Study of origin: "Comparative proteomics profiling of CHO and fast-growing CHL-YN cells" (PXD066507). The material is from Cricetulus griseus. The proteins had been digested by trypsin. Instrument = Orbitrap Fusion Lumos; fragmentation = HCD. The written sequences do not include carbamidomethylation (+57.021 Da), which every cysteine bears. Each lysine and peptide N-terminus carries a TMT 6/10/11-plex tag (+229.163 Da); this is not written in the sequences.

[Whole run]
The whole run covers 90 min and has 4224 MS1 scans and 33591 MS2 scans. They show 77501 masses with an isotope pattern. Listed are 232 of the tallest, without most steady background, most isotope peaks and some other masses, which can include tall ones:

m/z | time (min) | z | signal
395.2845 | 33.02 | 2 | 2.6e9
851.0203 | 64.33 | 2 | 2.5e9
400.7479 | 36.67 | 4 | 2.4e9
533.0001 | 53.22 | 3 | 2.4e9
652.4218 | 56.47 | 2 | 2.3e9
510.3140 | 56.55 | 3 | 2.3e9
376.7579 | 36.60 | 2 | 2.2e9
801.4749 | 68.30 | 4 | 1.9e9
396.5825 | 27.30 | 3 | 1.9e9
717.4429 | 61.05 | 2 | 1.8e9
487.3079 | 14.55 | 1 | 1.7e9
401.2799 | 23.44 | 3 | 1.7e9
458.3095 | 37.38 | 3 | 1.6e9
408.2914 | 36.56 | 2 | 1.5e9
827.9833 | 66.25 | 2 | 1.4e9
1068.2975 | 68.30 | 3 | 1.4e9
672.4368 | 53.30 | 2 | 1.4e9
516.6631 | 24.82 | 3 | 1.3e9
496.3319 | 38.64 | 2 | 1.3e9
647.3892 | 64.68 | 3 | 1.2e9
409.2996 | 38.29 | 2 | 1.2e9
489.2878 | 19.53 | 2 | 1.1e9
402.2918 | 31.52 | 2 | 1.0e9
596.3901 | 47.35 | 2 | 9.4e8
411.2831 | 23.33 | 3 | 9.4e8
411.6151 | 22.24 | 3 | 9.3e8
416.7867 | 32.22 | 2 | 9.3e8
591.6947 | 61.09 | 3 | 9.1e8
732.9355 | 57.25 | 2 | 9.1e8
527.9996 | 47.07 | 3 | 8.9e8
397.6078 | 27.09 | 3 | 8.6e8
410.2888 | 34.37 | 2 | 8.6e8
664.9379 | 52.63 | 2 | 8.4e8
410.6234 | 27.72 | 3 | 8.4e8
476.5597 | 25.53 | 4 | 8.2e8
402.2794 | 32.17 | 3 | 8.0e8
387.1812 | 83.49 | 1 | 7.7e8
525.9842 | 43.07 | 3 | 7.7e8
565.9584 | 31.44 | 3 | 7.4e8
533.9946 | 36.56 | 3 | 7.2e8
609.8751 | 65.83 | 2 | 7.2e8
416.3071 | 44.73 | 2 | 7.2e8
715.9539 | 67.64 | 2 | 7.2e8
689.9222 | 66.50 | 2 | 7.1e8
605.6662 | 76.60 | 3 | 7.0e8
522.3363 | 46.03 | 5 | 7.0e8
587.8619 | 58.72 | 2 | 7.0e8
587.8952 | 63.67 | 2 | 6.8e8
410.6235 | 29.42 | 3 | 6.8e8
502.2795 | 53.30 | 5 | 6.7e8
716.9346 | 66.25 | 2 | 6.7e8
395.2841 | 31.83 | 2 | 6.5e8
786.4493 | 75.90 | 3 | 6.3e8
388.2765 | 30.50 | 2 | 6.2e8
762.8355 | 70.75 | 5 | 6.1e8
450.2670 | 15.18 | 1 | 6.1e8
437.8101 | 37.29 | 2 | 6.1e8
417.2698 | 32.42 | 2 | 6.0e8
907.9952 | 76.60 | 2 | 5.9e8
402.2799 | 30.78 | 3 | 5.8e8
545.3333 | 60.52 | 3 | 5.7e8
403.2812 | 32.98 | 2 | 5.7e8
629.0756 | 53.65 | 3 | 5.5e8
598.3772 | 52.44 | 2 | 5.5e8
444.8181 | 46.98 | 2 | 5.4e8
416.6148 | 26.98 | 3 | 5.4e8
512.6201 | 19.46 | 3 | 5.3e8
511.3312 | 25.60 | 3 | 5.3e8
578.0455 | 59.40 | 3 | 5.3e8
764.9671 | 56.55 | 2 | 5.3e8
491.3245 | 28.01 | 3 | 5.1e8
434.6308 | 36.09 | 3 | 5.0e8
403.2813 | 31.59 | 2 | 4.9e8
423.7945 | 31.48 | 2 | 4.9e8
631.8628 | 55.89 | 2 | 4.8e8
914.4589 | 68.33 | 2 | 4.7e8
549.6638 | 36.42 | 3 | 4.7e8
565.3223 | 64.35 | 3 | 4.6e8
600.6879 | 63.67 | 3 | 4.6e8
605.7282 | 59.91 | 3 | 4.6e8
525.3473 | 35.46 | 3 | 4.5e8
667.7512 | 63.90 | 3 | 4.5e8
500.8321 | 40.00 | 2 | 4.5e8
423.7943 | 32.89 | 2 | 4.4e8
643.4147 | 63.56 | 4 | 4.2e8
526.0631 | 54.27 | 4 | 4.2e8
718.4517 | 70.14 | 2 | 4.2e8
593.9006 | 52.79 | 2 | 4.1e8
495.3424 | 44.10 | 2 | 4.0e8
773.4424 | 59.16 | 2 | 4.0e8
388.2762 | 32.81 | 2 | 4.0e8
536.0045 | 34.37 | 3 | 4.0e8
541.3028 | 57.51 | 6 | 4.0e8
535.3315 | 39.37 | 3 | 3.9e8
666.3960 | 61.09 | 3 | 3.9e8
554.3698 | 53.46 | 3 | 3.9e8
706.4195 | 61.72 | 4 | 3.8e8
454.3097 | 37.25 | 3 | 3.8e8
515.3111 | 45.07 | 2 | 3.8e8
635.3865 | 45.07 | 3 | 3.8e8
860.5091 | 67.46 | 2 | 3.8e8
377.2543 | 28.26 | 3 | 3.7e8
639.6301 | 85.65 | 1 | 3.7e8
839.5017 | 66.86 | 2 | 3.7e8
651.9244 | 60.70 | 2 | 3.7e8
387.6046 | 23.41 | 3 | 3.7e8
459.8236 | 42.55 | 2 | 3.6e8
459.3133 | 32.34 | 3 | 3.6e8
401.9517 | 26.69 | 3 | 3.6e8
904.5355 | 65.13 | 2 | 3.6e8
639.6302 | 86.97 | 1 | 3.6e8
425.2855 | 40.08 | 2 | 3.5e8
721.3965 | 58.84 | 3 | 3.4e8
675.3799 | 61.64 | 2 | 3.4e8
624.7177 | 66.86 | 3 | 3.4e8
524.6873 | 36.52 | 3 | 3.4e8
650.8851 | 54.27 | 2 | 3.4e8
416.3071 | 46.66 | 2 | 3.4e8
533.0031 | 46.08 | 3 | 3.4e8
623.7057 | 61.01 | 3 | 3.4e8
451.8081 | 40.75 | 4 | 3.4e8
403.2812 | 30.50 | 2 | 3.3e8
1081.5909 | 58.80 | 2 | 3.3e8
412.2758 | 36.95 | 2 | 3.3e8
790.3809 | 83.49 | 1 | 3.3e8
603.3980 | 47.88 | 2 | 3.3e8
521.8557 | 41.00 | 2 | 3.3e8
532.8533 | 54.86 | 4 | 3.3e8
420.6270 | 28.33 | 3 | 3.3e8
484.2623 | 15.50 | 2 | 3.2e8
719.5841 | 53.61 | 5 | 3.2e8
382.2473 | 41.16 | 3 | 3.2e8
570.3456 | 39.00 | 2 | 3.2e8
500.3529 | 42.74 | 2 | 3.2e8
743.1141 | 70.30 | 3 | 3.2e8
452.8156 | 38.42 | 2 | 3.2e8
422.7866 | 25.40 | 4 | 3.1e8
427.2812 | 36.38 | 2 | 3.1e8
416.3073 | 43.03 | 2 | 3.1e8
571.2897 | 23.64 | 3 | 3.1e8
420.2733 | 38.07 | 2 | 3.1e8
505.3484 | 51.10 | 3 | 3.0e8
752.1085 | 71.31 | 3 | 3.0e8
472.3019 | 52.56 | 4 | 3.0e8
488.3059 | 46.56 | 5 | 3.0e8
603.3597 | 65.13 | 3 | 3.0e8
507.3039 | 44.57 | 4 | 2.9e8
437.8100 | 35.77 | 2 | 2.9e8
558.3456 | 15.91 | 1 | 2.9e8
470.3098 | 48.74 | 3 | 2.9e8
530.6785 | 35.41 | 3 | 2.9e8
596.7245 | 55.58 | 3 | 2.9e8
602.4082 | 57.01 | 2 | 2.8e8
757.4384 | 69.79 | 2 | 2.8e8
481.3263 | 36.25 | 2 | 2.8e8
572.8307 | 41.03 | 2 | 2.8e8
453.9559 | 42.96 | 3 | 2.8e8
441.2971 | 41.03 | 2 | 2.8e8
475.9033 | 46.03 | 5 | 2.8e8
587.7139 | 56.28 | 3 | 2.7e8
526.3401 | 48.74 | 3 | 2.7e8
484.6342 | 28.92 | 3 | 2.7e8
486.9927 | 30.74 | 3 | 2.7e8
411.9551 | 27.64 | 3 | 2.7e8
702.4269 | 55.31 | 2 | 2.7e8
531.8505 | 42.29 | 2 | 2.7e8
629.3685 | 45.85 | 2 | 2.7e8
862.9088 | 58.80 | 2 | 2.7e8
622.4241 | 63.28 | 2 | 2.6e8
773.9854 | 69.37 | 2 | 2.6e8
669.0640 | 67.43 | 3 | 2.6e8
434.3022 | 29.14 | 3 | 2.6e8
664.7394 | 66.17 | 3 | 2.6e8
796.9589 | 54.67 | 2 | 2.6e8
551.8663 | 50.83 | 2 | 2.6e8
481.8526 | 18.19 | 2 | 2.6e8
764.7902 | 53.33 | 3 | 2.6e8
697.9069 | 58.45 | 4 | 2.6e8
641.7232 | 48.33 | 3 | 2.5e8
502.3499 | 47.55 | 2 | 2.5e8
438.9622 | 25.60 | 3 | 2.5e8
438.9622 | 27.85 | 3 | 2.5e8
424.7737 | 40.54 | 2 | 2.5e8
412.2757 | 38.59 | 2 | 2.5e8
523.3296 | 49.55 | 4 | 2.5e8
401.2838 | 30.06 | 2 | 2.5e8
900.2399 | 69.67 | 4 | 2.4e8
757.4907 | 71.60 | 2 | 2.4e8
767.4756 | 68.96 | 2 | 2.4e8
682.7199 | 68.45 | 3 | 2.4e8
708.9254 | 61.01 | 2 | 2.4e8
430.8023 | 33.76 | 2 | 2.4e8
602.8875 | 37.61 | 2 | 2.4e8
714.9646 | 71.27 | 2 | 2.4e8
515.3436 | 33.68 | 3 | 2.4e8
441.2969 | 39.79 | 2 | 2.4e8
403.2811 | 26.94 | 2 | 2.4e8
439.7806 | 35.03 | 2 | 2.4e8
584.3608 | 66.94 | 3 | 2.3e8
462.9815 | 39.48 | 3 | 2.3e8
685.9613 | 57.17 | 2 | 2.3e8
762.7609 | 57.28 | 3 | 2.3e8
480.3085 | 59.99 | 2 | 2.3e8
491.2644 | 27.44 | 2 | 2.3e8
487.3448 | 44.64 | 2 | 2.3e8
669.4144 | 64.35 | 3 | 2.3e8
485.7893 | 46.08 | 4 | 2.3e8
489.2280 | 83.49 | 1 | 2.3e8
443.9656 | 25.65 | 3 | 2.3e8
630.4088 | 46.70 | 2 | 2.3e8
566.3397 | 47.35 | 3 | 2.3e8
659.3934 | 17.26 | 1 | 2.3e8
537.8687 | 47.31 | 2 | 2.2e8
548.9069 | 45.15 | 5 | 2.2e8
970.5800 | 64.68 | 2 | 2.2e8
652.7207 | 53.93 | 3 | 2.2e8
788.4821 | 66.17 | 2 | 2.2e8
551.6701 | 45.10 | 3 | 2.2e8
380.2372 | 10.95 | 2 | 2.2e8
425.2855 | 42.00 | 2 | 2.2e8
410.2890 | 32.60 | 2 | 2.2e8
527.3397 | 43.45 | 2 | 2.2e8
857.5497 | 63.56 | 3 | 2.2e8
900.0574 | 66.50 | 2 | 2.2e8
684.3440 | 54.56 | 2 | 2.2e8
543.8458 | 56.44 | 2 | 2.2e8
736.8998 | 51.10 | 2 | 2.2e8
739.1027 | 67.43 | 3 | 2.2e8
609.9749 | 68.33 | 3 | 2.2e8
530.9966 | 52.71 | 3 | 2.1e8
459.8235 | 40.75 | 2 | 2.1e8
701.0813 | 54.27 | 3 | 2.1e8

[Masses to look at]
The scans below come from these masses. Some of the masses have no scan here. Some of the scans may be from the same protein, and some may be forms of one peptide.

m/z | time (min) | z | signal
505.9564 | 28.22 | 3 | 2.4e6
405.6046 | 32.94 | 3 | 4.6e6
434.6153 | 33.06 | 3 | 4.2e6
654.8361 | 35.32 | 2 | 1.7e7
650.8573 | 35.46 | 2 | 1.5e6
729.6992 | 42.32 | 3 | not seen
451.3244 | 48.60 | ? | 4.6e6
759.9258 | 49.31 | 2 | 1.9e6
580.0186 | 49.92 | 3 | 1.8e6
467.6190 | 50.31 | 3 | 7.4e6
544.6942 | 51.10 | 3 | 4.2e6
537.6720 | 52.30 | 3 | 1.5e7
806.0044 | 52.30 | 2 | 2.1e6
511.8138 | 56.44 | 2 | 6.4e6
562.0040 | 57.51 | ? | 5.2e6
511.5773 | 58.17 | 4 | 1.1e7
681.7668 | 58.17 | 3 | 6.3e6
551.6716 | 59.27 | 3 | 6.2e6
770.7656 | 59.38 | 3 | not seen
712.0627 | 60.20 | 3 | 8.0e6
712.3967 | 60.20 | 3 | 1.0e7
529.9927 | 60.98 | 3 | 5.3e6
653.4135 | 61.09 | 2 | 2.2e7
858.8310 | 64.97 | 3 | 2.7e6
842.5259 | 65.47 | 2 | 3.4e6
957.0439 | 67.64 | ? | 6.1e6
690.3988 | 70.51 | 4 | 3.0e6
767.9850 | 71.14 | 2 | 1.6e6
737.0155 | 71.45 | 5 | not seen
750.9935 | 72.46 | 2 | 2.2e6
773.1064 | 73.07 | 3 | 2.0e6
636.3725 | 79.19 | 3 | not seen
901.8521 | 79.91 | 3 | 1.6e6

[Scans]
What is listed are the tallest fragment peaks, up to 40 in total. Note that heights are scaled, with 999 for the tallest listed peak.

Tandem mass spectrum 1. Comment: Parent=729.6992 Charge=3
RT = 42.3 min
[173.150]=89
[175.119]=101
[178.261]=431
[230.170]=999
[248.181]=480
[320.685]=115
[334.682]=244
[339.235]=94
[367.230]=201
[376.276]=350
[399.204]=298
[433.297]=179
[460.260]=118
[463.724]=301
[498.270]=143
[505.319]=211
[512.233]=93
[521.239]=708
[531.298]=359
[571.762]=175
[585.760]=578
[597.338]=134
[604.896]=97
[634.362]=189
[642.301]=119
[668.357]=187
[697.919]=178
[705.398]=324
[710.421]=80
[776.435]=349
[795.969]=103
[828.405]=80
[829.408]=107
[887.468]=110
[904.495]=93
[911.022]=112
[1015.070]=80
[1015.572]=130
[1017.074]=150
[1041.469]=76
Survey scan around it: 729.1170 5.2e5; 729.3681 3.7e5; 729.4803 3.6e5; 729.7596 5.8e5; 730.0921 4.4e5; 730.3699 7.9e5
Rank 1: TEAHEEDELQAAEEK [very strong, 99%]
Annotated peaks: 376.276 [y1] | 505.319 [y2] | 634.362 [y3] | 705.398 [y4] | 776.435 [y5] | 904.495 [y6] | 460.260 [b2] | 531.298 [b3] | 668.357 [b4] | 334.682 [b4(2+)] | 399.204 [b5(2+)] | 463.724 [b6(2+)] | 1041.469 [b7] | 521.239 [b7(2+)] | 585.760 [b8(2+)] | 642.301 [b9(2+)] | 887.468 [y6-NH3] | 512.233 [b7-H2O(2+)] | 230.170 [intact tag]

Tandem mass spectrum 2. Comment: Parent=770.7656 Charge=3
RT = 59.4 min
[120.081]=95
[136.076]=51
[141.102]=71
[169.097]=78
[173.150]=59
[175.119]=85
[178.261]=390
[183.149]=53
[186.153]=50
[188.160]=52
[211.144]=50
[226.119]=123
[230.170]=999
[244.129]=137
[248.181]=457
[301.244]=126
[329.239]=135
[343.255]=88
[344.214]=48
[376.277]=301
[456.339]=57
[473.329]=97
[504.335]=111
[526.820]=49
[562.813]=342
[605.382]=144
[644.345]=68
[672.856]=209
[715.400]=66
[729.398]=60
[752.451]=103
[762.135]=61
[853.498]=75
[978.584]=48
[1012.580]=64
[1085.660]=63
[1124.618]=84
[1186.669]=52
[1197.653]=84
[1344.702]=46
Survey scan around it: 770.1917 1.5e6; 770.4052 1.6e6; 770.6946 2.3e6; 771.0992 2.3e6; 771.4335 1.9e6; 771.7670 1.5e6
Rank 1: YKVCDYGLTFTQK [very strong, 99%]
Annotated peaks: 376.277 [y1] | 504.335 [y2] | 605.382 [y3] | 752.451 [y4] | 853.498 [y5] | 1186.669 [y8] | 1124.618 [b5] | 562.813 [b5(2+)] | 644.345 [b6(2+)] | 1344.702 [b7] | 672.856 [b7(2+)] | 729.398 [b8(2+)] | 120.081 [immonium F] | 136.076 [immonium Y] | 230.170 [intact tag]

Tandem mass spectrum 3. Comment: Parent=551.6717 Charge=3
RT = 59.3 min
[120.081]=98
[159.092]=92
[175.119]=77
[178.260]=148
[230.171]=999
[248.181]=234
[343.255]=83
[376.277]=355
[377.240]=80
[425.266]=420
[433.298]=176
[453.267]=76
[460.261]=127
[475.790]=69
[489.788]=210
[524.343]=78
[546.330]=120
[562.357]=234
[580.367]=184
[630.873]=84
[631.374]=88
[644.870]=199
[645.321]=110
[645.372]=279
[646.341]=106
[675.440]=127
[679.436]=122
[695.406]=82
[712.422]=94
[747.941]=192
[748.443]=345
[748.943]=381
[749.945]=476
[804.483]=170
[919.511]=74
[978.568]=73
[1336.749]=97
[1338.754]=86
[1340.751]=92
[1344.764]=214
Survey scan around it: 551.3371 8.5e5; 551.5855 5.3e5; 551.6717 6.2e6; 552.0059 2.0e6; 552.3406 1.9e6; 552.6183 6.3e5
Rank 1: FKDELWK [very strong, 99%]
Annotated peaks: 376.277 [y1] | 562.357 [y2] | 675.440 [y3] | 804.483 [y4] | 919.511 [y5] | 460.261 [y5(2+)] | 377.240 [b1] | 425.266 [b3(2+)] | 978.568 [b4] | 489.788 [b4(2+)] | 546.330 [b5(2+)] | 120.081 [immonium F] | 159.092 [immonium W] | 230.171 [intact tag]

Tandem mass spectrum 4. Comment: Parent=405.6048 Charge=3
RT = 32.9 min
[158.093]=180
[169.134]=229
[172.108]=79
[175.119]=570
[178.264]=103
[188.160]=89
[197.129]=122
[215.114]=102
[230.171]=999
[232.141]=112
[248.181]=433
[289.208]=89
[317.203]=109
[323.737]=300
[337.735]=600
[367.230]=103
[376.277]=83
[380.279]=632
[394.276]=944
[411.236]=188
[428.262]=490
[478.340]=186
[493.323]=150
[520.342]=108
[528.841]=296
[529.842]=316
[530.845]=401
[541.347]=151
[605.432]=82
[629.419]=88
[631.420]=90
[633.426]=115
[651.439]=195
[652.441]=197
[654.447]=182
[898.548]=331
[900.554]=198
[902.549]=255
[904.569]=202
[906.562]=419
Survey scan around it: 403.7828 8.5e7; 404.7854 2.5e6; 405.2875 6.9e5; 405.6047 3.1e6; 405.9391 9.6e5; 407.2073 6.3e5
Rank 1: SKLPVGR [very strong, 99%]
Annotated peaks: 175.119 [y1] | 232.141 [y2] | 428.262 [y4] | 541.347 [y5] | 317.203 [b1] | 337.735 [b2(2+)] | 394.276 [b3(2+)] | 158.093 [y1-NH3] | 215.114 [y2-NH3] | 411.236 [y4-NH3] | 289.208 [a1] | 230.171 [intact tag]

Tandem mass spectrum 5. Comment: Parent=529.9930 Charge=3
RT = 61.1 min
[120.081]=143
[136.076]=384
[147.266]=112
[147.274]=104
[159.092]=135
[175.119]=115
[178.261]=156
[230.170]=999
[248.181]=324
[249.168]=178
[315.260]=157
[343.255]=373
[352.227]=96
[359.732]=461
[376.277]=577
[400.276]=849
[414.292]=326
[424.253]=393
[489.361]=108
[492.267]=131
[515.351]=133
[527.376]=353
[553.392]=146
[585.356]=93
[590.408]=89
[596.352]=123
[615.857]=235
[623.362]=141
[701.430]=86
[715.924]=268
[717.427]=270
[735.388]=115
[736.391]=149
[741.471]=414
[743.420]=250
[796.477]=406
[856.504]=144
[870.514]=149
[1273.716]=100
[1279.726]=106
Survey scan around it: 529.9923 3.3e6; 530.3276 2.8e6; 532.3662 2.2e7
Rank 1: LAIVDEWRK [very strong, 99%]
Annotated peaks: 376.277 [y1] | 359.732 [y3(2+)] | 424.253 [y4(2+)] | 623.362 [y8(2+)] | 343.255 [b1] | 414.292 [b2] | 527.376 [b3] | 741.471 [b5] | 870.514 [b6] | 515.351 [y2-NH3] | 701.430 [y3-NH3] | 315.260 [a1] | 159.092 [immonium W] | 230.170 [intact tag]

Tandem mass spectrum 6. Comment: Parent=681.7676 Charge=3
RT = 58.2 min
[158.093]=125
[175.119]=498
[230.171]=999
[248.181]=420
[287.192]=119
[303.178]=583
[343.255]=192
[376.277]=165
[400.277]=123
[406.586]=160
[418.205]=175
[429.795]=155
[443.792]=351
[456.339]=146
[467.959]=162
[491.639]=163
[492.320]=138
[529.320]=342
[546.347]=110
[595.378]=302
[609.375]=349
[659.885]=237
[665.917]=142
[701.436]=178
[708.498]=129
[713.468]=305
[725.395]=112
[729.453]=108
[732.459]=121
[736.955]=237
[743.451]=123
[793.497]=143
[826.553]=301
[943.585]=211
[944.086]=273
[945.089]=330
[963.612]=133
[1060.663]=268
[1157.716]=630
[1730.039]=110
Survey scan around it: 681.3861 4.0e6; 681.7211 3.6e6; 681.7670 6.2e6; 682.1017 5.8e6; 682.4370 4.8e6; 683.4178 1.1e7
Rank 1: GLEKPPHLAALVLAR [very strong, 99%]
Annotated peaks: 175.119 [y1] | 713.468 [y7] | 826.553 [y8] | 963.612 [y9] | 1060.663 [y10] | 1157.716 [y11] | 287.192 [b1] | 400.277 [b2] | 529.320 [b3] | 443.792 [b4(2+)] | 492.320 [b5(2+)] | 609.375 [b7(2+)] | 665.917 [b8(2+)] | 701.436 [b9(2+)] | 736.955 [b10(2+)] | 793.497 [b11(2+)] | 158.093 [y1-NH3] | 230.171 [intact tag]

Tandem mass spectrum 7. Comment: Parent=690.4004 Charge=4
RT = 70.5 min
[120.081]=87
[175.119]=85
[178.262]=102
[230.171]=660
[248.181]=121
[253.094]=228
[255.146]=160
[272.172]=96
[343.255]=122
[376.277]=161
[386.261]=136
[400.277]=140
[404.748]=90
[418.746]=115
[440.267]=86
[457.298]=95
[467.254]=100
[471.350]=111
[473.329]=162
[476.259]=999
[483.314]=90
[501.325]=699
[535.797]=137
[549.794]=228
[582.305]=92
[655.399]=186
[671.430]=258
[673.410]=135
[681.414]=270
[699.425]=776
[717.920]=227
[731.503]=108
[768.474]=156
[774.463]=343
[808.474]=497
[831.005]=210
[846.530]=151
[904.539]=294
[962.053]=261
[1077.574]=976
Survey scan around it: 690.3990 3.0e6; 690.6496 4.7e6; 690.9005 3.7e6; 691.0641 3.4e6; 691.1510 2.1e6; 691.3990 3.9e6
Rank 1: IGTPTHDFILKPGDLLYFPR [very strong, 99%]
Annotated peaks: 175.119 [y1] | 272.172 [y2] | 582.305 [y4] | 808.474 [y6] | 1077.574 [y9] | 717.920 [y10(2+)] | 774.463 [y11(2+)] | 831.005 [y12(2+)] | 904.539 [y13(2+)] | 962.053 [y14(2+)] | 343.255 [b1] | 400.277 [b2] | 501.325 [b3] | 699.425 [b5] | 418.746 [b6(2+)] | 476.259 [b7(2+)] | 549.794 [b8(2+)] | 255.146 [y2-NH3] | 483.314 [b3-H2O] | 681.414 [b5-H2O] | 467.254 [b7-H2O(2+)] | 473.329 [a3] | 671.430 [a5] | 253.094 [int. HD] | 471.350 [int. LK] | 731.503 [int. FILK] | 120.081 [immonium F] | 230.171 [intact tag]

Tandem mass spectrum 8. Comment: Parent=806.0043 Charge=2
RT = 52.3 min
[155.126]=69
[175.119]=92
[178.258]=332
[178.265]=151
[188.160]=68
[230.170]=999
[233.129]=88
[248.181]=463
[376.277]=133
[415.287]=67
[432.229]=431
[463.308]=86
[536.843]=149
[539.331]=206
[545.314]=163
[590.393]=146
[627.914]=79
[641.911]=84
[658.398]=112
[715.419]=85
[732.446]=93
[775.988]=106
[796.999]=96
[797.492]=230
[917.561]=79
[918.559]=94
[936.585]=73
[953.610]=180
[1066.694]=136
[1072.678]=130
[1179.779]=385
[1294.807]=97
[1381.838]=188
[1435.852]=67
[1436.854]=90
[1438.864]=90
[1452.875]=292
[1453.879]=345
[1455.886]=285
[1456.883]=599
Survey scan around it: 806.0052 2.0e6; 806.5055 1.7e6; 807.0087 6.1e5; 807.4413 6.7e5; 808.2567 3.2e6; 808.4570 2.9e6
Rank 1: SDLLGKPLGPR [very strong, 99%]
Annotated peaks: 175.119 [y1] | 539.331 [y5] | 953.610 [y7] | 1066.694 [y8] | 1179.779 [y9] | 590.393 [y9(2+)] | 1294.807 [y10] | 432.229 [b2] | 545.314 [b3] | 658.398 [b4] | 715.419 [b5] | 1072.678 [b6] | 536.843 [b6(2+)] | 641.911 [b8(2+)] | 936.585 [y7-NH3] | 796.999 [prec-H2O(2+)] | 797.492 [prec-NH3(2+)] | 230.170 [intact tag]

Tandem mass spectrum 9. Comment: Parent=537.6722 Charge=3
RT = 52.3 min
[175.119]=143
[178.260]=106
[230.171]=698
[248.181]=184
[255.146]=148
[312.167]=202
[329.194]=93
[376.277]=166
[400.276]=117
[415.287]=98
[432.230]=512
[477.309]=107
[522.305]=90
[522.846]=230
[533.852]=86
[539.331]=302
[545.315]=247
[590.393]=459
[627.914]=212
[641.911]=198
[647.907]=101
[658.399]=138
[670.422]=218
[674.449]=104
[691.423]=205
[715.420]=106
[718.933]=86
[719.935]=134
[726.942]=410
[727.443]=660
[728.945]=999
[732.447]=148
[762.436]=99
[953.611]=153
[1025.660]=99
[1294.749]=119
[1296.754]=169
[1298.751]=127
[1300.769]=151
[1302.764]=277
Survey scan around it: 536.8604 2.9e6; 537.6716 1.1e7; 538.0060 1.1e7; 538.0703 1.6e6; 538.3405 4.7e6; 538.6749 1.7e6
The same neutral mass as scan 8, at another charge and at about the same time. The peaks in common include scan 8's b3, b4, b5, b8(2+), y1, y5, y7 and y9(2+).
Rank 1: SDLLGKPLGPR [very strong, 99%]
Annotated peaks: 175.119 [y1] | 329.194 [y3] | 539.331 [y5] | 953.611 [y7] | 477.309 [y7(2+)] | 533.852 [y8(2+)] | 590.393 [y9(2+)] | 647.907 [y10(2+)] | 432.230 [b2] | 545.315 [b3] | 658.399 [b4] | 715.420 [b5] | 641.911 [b8(2+)] | 670.422 [b9(2+)] | 255.146 [y2-NH3] | 312.167 [y3-NH3] | 522.305 [y5-NH3] | 230.171 [intact tag]

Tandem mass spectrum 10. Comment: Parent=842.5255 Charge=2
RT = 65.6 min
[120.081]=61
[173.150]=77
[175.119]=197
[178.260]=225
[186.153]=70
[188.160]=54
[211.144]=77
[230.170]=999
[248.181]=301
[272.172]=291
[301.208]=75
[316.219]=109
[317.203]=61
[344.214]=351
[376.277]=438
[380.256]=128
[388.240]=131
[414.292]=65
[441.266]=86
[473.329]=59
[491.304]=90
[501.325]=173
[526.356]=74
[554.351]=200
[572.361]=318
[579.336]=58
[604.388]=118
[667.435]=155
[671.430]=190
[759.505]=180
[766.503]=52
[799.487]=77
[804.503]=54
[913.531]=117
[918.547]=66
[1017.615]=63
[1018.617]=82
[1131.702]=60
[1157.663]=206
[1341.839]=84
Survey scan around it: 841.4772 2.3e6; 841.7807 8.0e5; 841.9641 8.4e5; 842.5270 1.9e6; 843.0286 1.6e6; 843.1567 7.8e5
Rank 1: NPLIVNSIIDK [very strong, 99%]
Annotated peaks: 376.277 [y1] | 491.304 [y2] | 604.388 [y3] | 804.503 [y5] | 918.547 [y6] | 1017.615 [y7] | 344.214 [b1] | 441.266 [b2] | 554.351 [b3] | 667.435 [b4] | 766.503 [b5] | 316.219 [a1] | 526.356 [a3] | 230.170 [intact tag]

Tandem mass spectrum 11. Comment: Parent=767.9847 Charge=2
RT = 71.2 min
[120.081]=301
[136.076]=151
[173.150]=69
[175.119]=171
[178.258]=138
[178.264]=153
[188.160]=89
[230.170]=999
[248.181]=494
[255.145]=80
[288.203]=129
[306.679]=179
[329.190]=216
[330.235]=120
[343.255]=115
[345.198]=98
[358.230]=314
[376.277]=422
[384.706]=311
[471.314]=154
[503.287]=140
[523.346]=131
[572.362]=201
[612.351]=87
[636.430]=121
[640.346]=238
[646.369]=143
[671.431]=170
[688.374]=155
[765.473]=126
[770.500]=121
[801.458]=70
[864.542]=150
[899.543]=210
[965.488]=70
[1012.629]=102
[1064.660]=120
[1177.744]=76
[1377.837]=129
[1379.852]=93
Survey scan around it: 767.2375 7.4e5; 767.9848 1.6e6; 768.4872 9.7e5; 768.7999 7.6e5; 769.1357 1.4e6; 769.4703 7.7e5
Rank 1: QITVVELFK [very strong, 99%]
Annotated peaks: 376.277 [y1] | 523.346 [y2] | 636.430 [y3] | 765.473 [y4] | 864.542 [y5] | 1064.660 [y7] | 1177.744 [y8] | 358.230 [b1] | 471.314 [b2] | 572.362 [b3] | 671.431 [b4] | 770.500 [b5] | 899.543 [b6] | 1012.629 [b7] | 330.235 [a1] | 120.081 [immonium F] | 230.170 [intact tag]

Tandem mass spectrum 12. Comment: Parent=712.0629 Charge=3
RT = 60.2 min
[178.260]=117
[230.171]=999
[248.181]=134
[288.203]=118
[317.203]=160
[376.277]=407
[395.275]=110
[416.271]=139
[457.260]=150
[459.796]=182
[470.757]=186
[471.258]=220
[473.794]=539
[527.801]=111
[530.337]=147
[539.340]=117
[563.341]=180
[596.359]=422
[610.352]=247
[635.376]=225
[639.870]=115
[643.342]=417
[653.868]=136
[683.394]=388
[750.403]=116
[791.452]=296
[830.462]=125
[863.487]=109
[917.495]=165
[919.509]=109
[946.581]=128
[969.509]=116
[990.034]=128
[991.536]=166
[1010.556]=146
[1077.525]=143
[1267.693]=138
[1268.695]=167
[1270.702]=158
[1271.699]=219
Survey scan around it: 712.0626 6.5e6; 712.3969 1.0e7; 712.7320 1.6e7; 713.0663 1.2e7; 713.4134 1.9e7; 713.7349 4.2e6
Rank 1: RAPEQELLPLDPEEIR [moderate, 75%] / YYRAPEVILGM(ox)GYK [very weak, 15%]
Annotated peaks, taking the likeliest candidate: 288.203 [y2] | 643.342 [y5] | 683.394 [b4] | 470.757 [b6(2+)] | 230.171 [intact tag] | 471.258 [b6(2+) isotope]

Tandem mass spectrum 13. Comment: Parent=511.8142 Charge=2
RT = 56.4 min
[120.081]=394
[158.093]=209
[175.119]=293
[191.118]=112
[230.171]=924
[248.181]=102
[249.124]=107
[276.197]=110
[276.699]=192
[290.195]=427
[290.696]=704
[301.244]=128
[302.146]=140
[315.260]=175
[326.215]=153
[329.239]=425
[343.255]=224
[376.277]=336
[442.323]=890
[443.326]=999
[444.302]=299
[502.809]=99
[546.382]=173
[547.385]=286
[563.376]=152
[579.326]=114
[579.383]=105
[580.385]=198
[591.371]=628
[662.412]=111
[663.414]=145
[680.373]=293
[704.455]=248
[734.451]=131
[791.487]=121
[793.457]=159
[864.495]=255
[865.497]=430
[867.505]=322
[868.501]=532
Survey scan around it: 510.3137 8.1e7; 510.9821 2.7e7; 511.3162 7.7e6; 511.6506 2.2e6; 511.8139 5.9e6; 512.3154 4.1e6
Rank 1: LTFISGR [very strong, 99%]
Annotated peaks: 175.119 [y1] | 579.326 [y5] | 680.373 [y6] | 343.255 [b1] | 444.302 [b2] | 591.371 [b3] | 704.455 [b4] | 791.487 [b5] | 158.093 [y1-NH3] | 302.146 [y3-NH3] | 315.260 [a1] | 563.376 [a3] | 502.809 [prec-H2O(2+)] | 120.081 [immonium F] | 230.171 [intact tag]

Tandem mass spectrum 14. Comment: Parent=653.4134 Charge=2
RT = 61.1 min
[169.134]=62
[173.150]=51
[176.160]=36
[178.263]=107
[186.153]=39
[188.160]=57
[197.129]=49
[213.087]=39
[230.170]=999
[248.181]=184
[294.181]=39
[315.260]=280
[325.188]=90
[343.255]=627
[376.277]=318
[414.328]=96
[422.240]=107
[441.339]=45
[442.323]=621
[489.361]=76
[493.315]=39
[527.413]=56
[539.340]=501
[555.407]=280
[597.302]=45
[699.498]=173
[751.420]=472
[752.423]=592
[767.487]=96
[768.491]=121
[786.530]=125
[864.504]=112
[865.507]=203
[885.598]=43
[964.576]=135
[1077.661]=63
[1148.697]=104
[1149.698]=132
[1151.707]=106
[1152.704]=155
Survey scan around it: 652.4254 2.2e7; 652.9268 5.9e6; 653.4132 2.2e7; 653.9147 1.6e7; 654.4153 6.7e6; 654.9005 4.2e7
Rank 1: LVLPDYK [strong, 95%]
Annotated peaks: 376.277 [y1] | 539.340 [y2] | 751.420 [y4] | 864.504 [y5] | 343.255 [b1] | 442.323 [b2] | 555.407 [b3] | 767.487 [b5] | 315.260 [a1] | 414.328 [a2] | 527.413 [a3] | 213.087 [int. PD] | 230.170 [intact tag]

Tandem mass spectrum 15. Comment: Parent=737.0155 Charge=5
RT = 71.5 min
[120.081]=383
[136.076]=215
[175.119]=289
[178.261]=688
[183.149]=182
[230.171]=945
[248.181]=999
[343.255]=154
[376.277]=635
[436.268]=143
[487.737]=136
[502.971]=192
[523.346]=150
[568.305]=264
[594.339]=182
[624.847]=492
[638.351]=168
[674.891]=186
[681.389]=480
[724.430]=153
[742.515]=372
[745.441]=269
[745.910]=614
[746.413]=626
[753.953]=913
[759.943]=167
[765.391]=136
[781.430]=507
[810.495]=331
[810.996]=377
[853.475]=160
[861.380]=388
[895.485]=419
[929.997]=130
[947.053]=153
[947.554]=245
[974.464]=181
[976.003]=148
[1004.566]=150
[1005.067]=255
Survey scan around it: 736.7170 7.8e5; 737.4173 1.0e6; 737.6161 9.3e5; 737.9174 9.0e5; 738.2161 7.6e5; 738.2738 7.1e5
Rank 1: no confident match

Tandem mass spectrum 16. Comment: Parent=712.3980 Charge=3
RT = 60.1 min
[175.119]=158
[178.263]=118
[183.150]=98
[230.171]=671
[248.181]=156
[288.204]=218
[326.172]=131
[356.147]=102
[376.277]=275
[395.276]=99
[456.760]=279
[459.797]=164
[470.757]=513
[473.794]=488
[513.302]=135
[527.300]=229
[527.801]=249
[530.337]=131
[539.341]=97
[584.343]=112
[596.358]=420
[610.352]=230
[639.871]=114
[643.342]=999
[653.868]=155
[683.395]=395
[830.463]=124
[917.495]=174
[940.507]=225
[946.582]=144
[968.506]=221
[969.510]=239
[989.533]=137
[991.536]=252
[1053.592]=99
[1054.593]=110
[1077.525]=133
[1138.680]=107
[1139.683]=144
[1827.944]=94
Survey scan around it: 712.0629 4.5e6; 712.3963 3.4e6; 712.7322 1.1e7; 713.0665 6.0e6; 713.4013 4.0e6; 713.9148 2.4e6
Rank 1: RAPEQELLPLDPEEIR picked at isotope +1 [strong, 90%]
Annotated peaks: 175.119 [y1] | 288.204 [y2] | 643.342 [y5] | 968.506 [y8] | 940.507 [b6] | 470.757 [b6(2+)] | 1053.592 [b7] | 527.300 [b7(2+)] | 326.172 [int. PLD] | 356.147 [int. PEE] | 230.171 [intact tag] | 527.801 [b7(2+) isotope] | 969.510 [y8 isotope] | 1054.593 [b7 isotope]

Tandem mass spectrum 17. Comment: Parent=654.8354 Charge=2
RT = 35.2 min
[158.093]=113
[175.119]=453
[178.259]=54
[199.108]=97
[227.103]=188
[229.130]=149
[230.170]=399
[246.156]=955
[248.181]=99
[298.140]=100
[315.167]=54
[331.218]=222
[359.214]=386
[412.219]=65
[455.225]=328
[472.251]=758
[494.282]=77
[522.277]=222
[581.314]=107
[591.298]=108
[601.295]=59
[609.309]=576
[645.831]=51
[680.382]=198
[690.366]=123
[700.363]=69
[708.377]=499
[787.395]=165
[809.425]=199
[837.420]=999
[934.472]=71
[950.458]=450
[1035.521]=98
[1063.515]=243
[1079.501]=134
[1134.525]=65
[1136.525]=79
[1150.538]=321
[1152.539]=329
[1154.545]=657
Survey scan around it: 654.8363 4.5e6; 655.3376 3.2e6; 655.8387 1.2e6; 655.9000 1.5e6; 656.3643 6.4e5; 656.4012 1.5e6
Rank 1: EYSVEPEAR [very strong, 99%]
Annotated peaks: 175.119 [y1] | 246.156 [y2] | 472.251 [y4] | 601.295 [y5] | 700.363 [y6] | 787.395 [y7] | 950.458 [y8] | 359.214 [b1] | 522.277 [b2] | 609.309 [b3] | 708.377 [b4] | 837.420 [b5] | 934.472 [b6] | 1063.515 [b7] | 158.093 [y1-NH3] | 229.130 [y2-NH3] | 455.225 [y4-NH3] | 591.298 [b3-H2O] | 690.366 [b4-H2O] | 331.218 [a1] | 494.282 [a2] | 581.314 [a3] | 680.382 [a4] | 809.425 [a5] | 1035.521 [a7] | 645.831 [prec-H2O(2+)] | 199.108 [int. EP-CO] | 227.103 [int. EP] | 298.140 [int. PEA] | 230.170 [intact tag]

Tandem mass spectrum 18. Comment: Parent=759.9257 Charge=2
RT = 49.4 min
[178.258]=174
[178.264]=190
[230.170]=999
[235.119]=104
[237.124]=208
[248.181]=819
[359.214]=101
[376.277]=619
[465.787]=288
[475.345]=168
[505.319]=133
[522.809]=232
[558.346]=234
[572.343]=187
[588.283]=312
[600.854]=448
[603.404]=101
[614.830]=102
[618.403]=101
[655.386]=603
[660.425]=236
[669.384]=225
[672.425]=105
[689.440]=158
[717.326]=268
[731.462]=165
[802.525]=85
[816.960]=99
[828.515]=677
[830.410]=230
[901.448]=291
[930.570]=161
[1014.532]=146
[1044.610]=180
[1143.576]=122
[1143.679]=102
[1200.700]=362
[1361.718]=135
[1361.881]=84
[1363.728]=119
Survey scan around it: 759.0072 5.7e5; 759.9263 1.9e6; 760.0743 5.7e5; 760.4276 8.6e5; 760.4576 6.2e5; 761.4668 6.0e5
Rank 1: ENDELALEK [very strong, 99%]
Annotated peaks: 376.277 [y1] | 505.319 [y2] | 618.403 [y3] | 689.440 [y4] | 802.525 [y5] | 359.214 [b1] | 588.283 [b3] | 717.326 [b4] | 830.410 [b5] | 901.448 [b6] | 1014.532 [b7] | 1143.576 [b8] | 230.170 [intact tag]

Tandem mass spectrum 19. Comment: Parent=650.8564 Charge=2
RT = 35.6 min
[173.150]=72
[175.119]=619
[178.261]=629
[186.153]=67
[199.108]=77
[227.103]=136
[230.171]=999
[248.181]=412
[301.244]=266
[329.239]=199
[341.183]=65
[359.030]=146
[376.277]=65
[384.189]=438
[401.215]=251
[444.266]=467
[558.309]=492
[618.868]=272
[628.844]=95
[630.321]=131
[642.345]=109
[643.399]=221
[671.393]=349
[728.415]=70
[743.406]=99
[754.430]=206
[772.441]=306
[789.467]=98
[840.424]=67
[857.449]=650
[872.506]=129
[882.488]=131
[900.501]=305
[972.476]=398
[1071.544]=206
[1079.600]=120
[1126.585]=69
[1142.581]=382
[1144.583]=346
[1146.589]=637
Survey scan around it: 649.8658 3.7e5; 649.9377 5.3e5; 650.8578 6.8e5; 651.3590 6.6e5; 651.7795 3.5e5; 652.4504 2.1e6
Rank 1: VDNITQPER [very strong, 99%]
Annotated peaks: 175.119 [y1] | 401.215 [y3] | 630.321 [y5] | 743.406 [y6] | 857.449 [y7] | 972.476 [y8] | 329.239 [b1] | 444.266 [b2] | 558.309 [b3] | 671.393 [b4] | 772.441 [b5] | 900.501 [b6] | 384.189 [y3-NH3] | 840.424 [y7-NH3] | 754.430 [b5-H2O] | 882.488 [b6-H2O] | 301.244 [a1] | 643.399 [a4] | 872.506 [a6] | 642.345 [prec-NH3(2+)] | 199.108 [int. PE-CO] | 227.103 [int. PE] | 230.171 [intact tag]

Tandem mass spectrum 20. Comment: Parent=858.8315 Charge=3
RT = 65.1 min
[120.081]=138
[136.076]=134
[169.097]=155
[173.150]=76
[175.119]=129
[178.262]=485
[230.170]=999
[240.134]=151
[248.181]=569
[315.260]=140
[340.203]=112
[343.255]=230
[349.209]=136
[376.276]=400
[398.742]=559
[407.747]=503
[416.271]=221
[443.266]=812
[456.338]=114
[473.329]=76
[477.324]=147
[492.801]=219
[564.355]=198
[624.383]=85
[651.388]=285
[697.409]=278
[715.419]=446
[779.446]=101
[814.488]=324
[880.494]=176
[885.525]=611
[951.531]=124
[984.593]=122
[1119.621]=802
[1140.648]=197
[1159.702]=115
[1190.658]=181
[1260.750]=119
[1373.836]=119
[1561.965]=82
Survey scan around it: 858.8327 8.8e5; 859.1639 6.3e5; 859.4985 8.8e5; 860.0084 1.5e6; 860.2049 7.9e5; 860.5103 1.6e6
Rank 1: SVPTTVAVSSLLAPAATQSSTK [very strong, 99%]
Annotated peaks: 376.276 [y1] | 477.324 [y2] | 564.355 [y3] | 651.388 [y4] | 779.446 [y5] | 880.494 [y6] | 951.531 [y7] | 1119.621 [y9] | 1190.658 [y10] | 416.271 [b2] | 715.419 [b5] | 814.488 [b6] | 885.525 [b7] | 984.593 [b8] | 697.409 [b5-H2O] | 1140.648 [b10-H2O] | 169.097 [int. AP] | 240.134 [int. APA] | 230.170 [intact tag]

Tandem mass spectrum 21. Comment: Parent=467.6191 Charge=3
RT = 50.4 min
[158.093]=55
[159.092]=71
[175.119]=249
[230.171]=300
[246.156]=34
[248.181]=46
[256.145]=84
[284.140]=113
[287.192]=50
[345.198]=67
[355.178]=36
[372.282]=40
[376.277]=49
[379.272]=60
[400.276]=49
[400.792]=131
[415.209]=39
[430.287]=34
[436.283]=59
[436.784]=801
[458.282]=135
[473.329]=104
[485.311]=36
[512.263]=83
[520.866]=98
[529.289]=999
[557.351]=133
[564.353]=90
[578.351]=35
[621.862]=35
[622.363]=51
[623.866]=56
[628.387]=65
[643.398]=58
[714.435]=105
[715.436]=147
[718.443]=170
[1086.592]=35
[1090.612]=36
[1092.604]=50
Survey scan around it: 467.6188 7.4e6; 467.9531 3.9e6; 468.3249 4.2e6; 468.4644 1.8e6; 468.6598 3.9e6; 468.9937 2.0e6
Rank 1: GLKDPWAR [very strong, 99%]
Annotated peaks: 175.119 [y1] | 246.156 [y2] | 529.289 [y4] | 287.192 [b1] | 400.276 [b2] | 379.272 [b3(2+)] | 436.784 [b4(2+)] | 485.311 [b5(2+)] | 578.351 [b6(2+)] | 158.093 [y1-NH3] | 415.209 [y3-NH3] | 512.263 [y4-NH3] | 372.282 [a2] | 256.145 [int. PW-CO] | 284.140 [int. PW] | 355.178 [int. PWA] | 159.092 [immonium W] | 230.171 [intact tag]

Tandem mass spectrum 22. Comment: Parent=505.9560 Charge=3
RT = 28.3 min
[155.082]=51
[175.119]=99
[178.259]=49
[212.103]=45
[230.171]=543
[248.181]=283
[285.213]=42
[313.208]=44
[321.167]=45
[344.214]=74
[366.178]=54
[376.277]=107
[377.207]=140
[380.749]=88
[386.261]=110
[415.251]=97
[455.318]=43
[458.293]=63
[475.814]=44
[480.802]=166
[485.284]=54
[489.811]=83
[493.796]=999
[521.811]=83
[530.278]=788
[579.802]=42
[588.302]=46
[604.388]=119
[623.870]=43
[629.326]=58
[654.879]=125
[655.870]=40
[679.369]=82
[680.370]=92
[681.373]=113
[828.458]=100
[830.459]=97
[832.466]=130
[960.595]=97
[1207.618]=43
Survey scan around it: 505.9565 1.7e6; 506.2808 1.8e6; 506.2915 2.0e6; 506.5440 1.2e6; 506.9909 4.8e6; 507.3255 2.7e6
Rank 1: NADPERVEK [strong, 85%] / another sequence or form [very weak, 15%]
Annotated peaks: 376.277 [y1] | 604.388 [y3] | 380.749 [y4(2+)] | 493.796 [y6(2+)] | 344.214 [b1] | 415.251 [b2] | 530.278 [b3] | 485.284 [y6-NH3(2+)] | 230.171 [intact tag]

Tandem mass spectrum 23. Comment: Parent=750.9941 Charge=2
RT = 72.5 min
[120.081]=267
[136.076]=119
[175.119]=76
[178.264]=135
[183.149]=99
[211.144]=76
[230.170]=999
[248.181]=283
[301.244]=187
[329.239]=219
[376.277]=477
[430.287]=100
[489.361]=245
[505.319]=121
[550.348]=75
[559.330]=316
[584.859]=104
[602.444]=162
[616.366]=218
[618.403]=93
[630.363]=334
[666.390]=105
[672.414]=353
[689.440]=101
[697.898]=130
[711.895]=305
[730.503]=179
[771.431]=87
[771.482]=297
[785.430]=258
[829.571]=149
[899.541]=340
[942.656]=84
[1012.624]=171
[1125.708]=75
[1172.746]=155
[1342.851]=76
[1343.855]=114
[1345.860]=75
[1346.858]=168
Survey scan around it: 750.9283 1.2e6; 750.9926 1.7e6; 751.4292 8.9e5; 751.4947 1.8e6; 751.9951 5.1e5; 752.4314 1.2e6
Rank 1: VTELVQILK [very strong, 99%]
Annotated peaks: 376.277 [y1] | 489.361 [y2] | 602.444 [y3] | 730.503 [y4] | 829.571 [y5] | 942.656 [y6] | 1172.746 [y8] | 329.239 [b1] | 430.287 [b2] | 559.330 [b3] | 672.414 [b4] | 771.482 [b5] | 899.541 [b6] | 1012.624 [b7] | 1125.708 [b8] | 301.244 [a1] | 230.170 [intact tag]

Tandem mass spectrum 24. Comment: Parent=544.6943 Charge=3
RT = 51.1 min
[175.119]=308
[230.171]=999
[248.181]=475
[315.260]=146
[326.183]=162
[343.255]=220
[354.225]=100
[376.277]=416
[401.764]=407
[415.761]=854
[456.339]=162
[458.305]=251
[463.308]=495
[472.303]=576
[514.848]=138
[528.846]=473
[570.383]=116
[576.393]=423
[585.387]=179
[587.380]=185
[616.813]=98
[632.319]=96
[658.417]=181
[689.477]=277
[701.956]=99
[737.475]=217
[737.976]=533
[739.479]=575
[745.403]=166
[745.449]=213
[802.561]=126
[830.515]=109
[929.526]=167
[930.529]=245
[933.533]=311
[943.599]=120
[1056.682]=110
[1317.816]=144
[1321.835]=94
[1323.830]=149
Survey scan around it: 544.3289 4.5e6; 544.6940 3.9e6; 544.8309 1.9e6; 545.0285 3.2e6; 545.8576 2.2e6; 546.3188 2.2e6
Rank 1: KNELLLSK [very strong, 99%]
Annotated peaks: 376.277 [y1] | 463.308 [y2] | 576.393 [y3] | 689.477 [y4] | 802.561 [y5] | 830.515 [b3] | 415.761 [b3(2+)] | 943.599 [b4] | 472.303 [b4(2+)] | 1056.682 [b5] | 528.846 [b5(2+)] | 585.387 [b6(2+)] | 230.171 [intact tag]
Looks chimeric with: LLMASPAR, 2+, precursor 544.33. Ions: 175.119 [y1] | 456.339 [b2] | 587.380 [b3] | 632.319 [y6] | 658.417 [b4] | 745.403 [y7] | 745.449 [b5]

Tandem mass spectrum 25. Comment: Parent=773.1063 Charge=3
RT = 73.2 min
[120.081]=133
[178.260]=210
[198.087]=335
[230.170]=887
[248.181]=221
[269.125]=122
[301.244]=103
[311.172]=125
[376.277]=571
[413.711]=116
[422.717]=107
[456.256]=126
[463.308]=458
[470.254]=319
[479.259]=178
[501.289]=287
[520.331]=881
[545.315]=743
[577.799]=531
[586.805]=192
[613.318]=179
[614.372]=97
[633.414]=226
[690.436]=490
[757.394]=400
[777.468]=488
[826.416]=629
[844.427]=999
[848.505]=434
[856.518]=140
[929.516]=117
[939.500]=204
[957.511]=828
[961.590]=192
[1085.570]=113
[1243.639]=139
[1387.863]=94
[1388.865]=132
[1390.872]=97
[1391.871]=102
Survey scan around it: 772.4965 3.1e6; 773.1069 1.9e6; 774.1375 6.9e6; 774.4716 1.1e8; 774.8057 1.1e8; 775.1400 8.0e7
Rank 1: SIDPDSIQSALLASGLGSK [very strong, 99%]
Annotated peaks: 376.277 [y1] | 463.308 [y2] | 520.331 [y3] | 633.414 [y4] | 690.436 [y5] | 777.468 [y6] | 848.505 [y7] | 961.590 [y8] | 545.315 [b3] | 757.394 [b5] | 844.427 [b6] | 957.511 [b7] | 1085.570 [b8] | 1243.639 [b10] | 826.416 [b6-H2O] | 939.500 [b7-H2O] | 929.516 [a7] | 230.170 [intact tag]

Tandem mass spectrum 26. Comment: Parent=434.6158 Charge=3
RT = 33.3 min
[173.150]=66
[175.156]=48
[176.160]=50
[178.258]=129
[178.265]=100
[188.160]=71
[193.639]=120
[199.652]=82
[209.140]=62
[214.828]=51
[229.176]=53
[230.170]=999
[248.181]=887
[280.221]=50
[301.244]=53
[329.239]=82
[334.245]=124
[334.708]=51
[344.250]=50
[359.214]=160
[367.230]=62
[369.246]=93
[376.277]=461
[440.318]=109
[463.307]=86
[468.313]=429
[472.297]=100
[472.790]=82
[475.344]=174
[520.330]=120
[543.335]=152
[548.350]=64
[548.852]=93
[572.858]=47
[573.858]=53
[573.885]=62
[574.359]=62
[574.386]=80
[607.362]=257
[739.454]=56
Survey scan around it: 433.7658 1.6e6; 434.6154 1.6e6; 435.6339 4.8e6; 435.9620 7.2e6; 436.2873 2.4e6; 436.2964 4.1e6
Rank 1: RVPLSGSK [very strong, 99%]
Annotated peaks: 376.277 [y1] | 463.307 [y2] | 520.330 [y3] | 607.362 [y4] | 193.639 [b1(2+)] | 468.313 [b2-NH3] | 230.170 [intact tag]

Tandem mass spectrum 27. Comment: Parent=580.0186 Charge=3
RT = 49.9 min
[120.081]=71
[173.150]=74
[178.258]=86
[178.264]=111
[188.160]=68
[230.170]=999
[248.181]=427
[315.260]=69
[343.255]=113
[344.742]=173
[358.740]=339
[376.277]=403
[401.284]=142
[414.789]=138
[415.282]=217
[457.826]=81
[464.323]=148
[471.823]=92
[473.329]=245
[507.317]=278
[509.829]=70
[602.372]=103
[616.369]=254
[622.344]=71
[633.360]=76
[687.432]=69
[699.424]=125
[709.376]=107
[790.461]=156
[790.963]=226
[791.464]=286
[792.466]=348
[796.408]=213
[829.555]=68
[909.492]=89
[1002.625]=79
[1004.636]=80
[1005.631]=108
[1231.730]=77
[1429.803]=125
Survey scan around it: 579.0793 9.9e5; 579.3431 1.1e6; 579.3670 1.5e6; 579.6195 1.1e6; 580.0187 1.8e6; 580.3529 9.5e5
Rank 1: KELLSSDMK [very strong, 99%]
Annotated peaks: 376.277 [y1] | 507.317 [y2] | 622.344 [y3] | 709.376 [y4] | 796.408 [y5] | 909.492 [y6] | 358.740 [b2(2+)] | 829.555 [b3] | 415.282 [b3(2+)] | 471.823 [b4(2+)] | 1231.730 [b7] | 616.369 [b7(2+)] | 230.170 [intact tag]

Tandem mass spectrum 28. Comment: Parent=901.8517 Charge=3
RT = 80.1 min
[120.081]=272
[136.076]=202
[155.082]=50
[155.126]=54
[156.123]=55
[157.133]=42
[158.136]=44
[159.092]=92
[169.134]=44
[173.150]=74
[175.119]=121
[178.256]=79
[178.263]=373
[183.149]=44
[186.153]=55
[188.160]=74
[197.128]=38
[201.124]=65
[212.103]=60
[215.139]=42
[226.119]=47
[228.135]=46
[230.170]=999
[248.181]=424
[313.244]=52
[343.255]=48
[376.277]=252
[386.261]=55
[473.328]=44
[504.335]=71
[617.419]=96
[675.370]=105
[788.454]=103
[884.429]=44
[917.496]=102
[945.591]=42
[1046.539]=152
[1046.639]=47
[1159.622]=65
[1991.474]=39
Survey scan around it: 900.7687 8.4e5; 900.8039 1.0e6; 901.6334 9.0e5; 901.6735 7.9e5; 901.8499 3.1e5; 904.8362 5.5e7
Rank 1: CLTALEELGTLQVTSQILQK [very strong, 98%]
Annotated peaks: 376.277 [y1] | 504.335 [y2] | 617.419 [y3] | 945.591 [y6] | 1046.639 [y7] | 675.370 [b4] | 788.454 [b5] | 917.496 [b6] | 1046.539 [b7] | 1159.622 [b8] | 230.170 [intact tag]

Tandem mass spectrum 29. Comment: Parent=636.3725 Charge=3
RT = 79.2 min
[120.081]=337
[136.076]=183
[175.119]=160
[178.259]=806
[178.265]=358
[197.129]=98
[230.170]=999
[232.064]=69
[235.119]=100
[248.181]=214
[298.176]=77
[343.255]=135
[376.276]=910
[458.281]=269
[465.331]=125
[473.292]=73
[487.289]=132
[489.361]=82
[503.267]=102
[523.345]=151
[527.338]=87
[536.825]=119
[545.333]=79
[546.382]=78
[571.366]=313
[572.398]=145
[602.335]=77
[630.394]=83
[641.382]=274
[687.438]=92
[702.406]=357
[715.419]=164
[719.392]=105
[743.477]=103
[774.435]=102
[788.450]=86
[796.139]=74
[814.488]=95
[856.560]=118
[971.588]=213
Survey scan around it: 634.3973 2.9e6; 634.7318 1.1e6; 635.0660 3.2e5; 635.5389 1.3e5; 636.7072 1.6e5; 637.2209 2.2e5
Rank 1: IDLMPHDLITQLLR [very strong, 99%]
Annotated peaks: 175.119 [y1] | 630.394 [y5] | 743.477 [y6] | 856.560 [y7] | 971.588 [y8] | 343.255 [b1] | 458.281 [b2] | 571.366 [b3] | 702.406 [b4] | 230.170 [intact tag]

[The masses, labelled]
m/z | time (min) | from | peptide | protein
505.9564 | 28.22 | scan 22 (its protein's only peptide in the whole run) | NADPERVEK | Guf1 (rests on one peptide)
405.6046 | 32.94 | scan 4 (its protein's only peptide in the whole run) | SKLPVGR | Sdhaf4 (rests on one peptide)
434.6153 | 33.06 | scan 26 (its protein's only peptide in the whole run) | RVPLSGSK | DNA-directed RNA polymerase I subunit RPA34 (A0A8C2N2E4) (rests on one peptide)
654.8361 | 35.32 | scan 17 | EYSVEPEAR | Riox2
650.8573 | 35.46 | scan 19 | VDNITQPER | Ipo11
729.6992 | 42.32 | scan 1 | TEAHEEDELQAAEEK | Ccdc93
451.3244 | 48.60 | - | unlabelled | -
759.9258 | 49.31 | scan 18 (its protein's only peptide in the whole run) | ENDELALEK | Arhgef5 (rests on one peptide)
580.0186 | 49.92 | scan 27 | KELLSSDMK | Riox2
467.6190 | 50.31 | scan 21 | GLKDPWAR | Ndufb3
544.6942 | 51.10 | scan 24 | KNELLLSK | Ccdc93
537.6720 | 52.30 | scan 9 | SDLLGKPLGPR | Raver1
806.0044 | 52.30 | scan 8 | SDLLGKPLGPR | Raver1
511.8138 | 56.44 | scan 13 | LTFISGR | Spcs2
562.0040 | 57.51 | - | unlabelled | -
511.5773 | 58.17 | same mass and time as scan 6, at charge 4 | GLEKPPHLAALVLAR | N-acylneuraminate cytidylyltransferase (A0A8C2MX34)
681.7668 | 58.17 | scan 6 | GLEKPPHLAALVLAR | N-acylneuraminate cytidylyltransferase (A0A8C2MX34)
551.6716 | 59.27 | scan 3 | FKDELWK | Riox2
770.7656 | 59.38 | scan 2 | YKVCDYGLTFTQK | Vdac3
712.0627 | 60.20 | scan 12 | RAPEQELLPLDPEEIR (uncertain) | Raver1, if the peptide is right
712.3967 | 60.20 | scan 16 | RAPEQELLPLDPEEIR picked at isotope +1 | Raver1
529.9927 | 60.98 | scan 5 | LAIVDEWRK | N-acylneuraminate cytidylyltransferase (A0A8C2MX34)
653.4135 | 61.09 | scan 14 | LVLPDYK | Ndufb3
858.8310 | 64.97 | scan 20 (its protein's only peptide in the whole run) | SVPTTVAVSSLLAPAATQSSTK | Znf598 (rests on one peptide)
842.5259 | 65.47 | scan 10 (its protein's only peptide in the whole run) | NPLIVNSIIDK | Dimt1 (rests on one peptide)
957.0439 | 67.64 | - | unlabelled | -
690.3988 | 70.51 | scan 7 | IGTPTHDFILKPGDLLYFPR | Riox2
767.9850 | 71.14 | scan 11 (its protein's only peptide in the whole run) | QITVVELFK | Solute carrier family 2, facilitated glucose transporter member 3 (A0A061HWK9) (rests on one peptide)
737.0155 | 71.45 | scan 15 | unlabelled | -
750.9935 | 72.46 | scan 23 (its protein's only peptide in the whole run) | VTELVQILK | Ddx28 (rests on one peptide)
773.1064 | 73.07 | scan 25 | SIDPDSIQSALLASGLGSK | Sbno1
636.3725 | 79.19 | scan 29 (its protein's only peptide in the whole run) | IDLMPHDLITQLLR | Tubgcp2 (rests on one peptide)
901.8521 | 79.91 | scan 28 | CLTALEELGTLQVTSQILQK | Hdgfl2

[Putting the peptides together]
- Scans 1 and 24: 2 peptides of Coiled-coil domain-containing protein 93 (Ccdc93, G3H5F2). These scans cover residues 237-251 and 614-621 of its 627 residues.
- Scans 3, 7, 17 and 27: 4 peptides of Bifunctional lysine-specific demethylase and histidyl-hydroxylase (Riox2, A0A061I8U2). These scans cover residues 143-149, 208-236 and 323-331 of its 465 residues.
- Scans 5 and 6: 2 peptides of N-acylneuraminate cytidylyltransferase (A0A8C2MX34). These scans cover residues 36-50 and 349-357 of its 437 residues.
- Scans 8, 9 and 16: 2 peptides of Ribonucleoprotein PTB-binding 1 (Raver1, A0A3L7HSR6). These scans cover residues 30-45 and 191-201 of its 742 residues. Scan 12 may belong here too.
- Scans 14 and 21: 2 peptides of NADH dehydrogenase [ubiquinone] 1 beta subcomplex subunit 3 (Ndufb3, G3HUK4). These scans cover residues 15-21 and 41-48 of its 98 residues.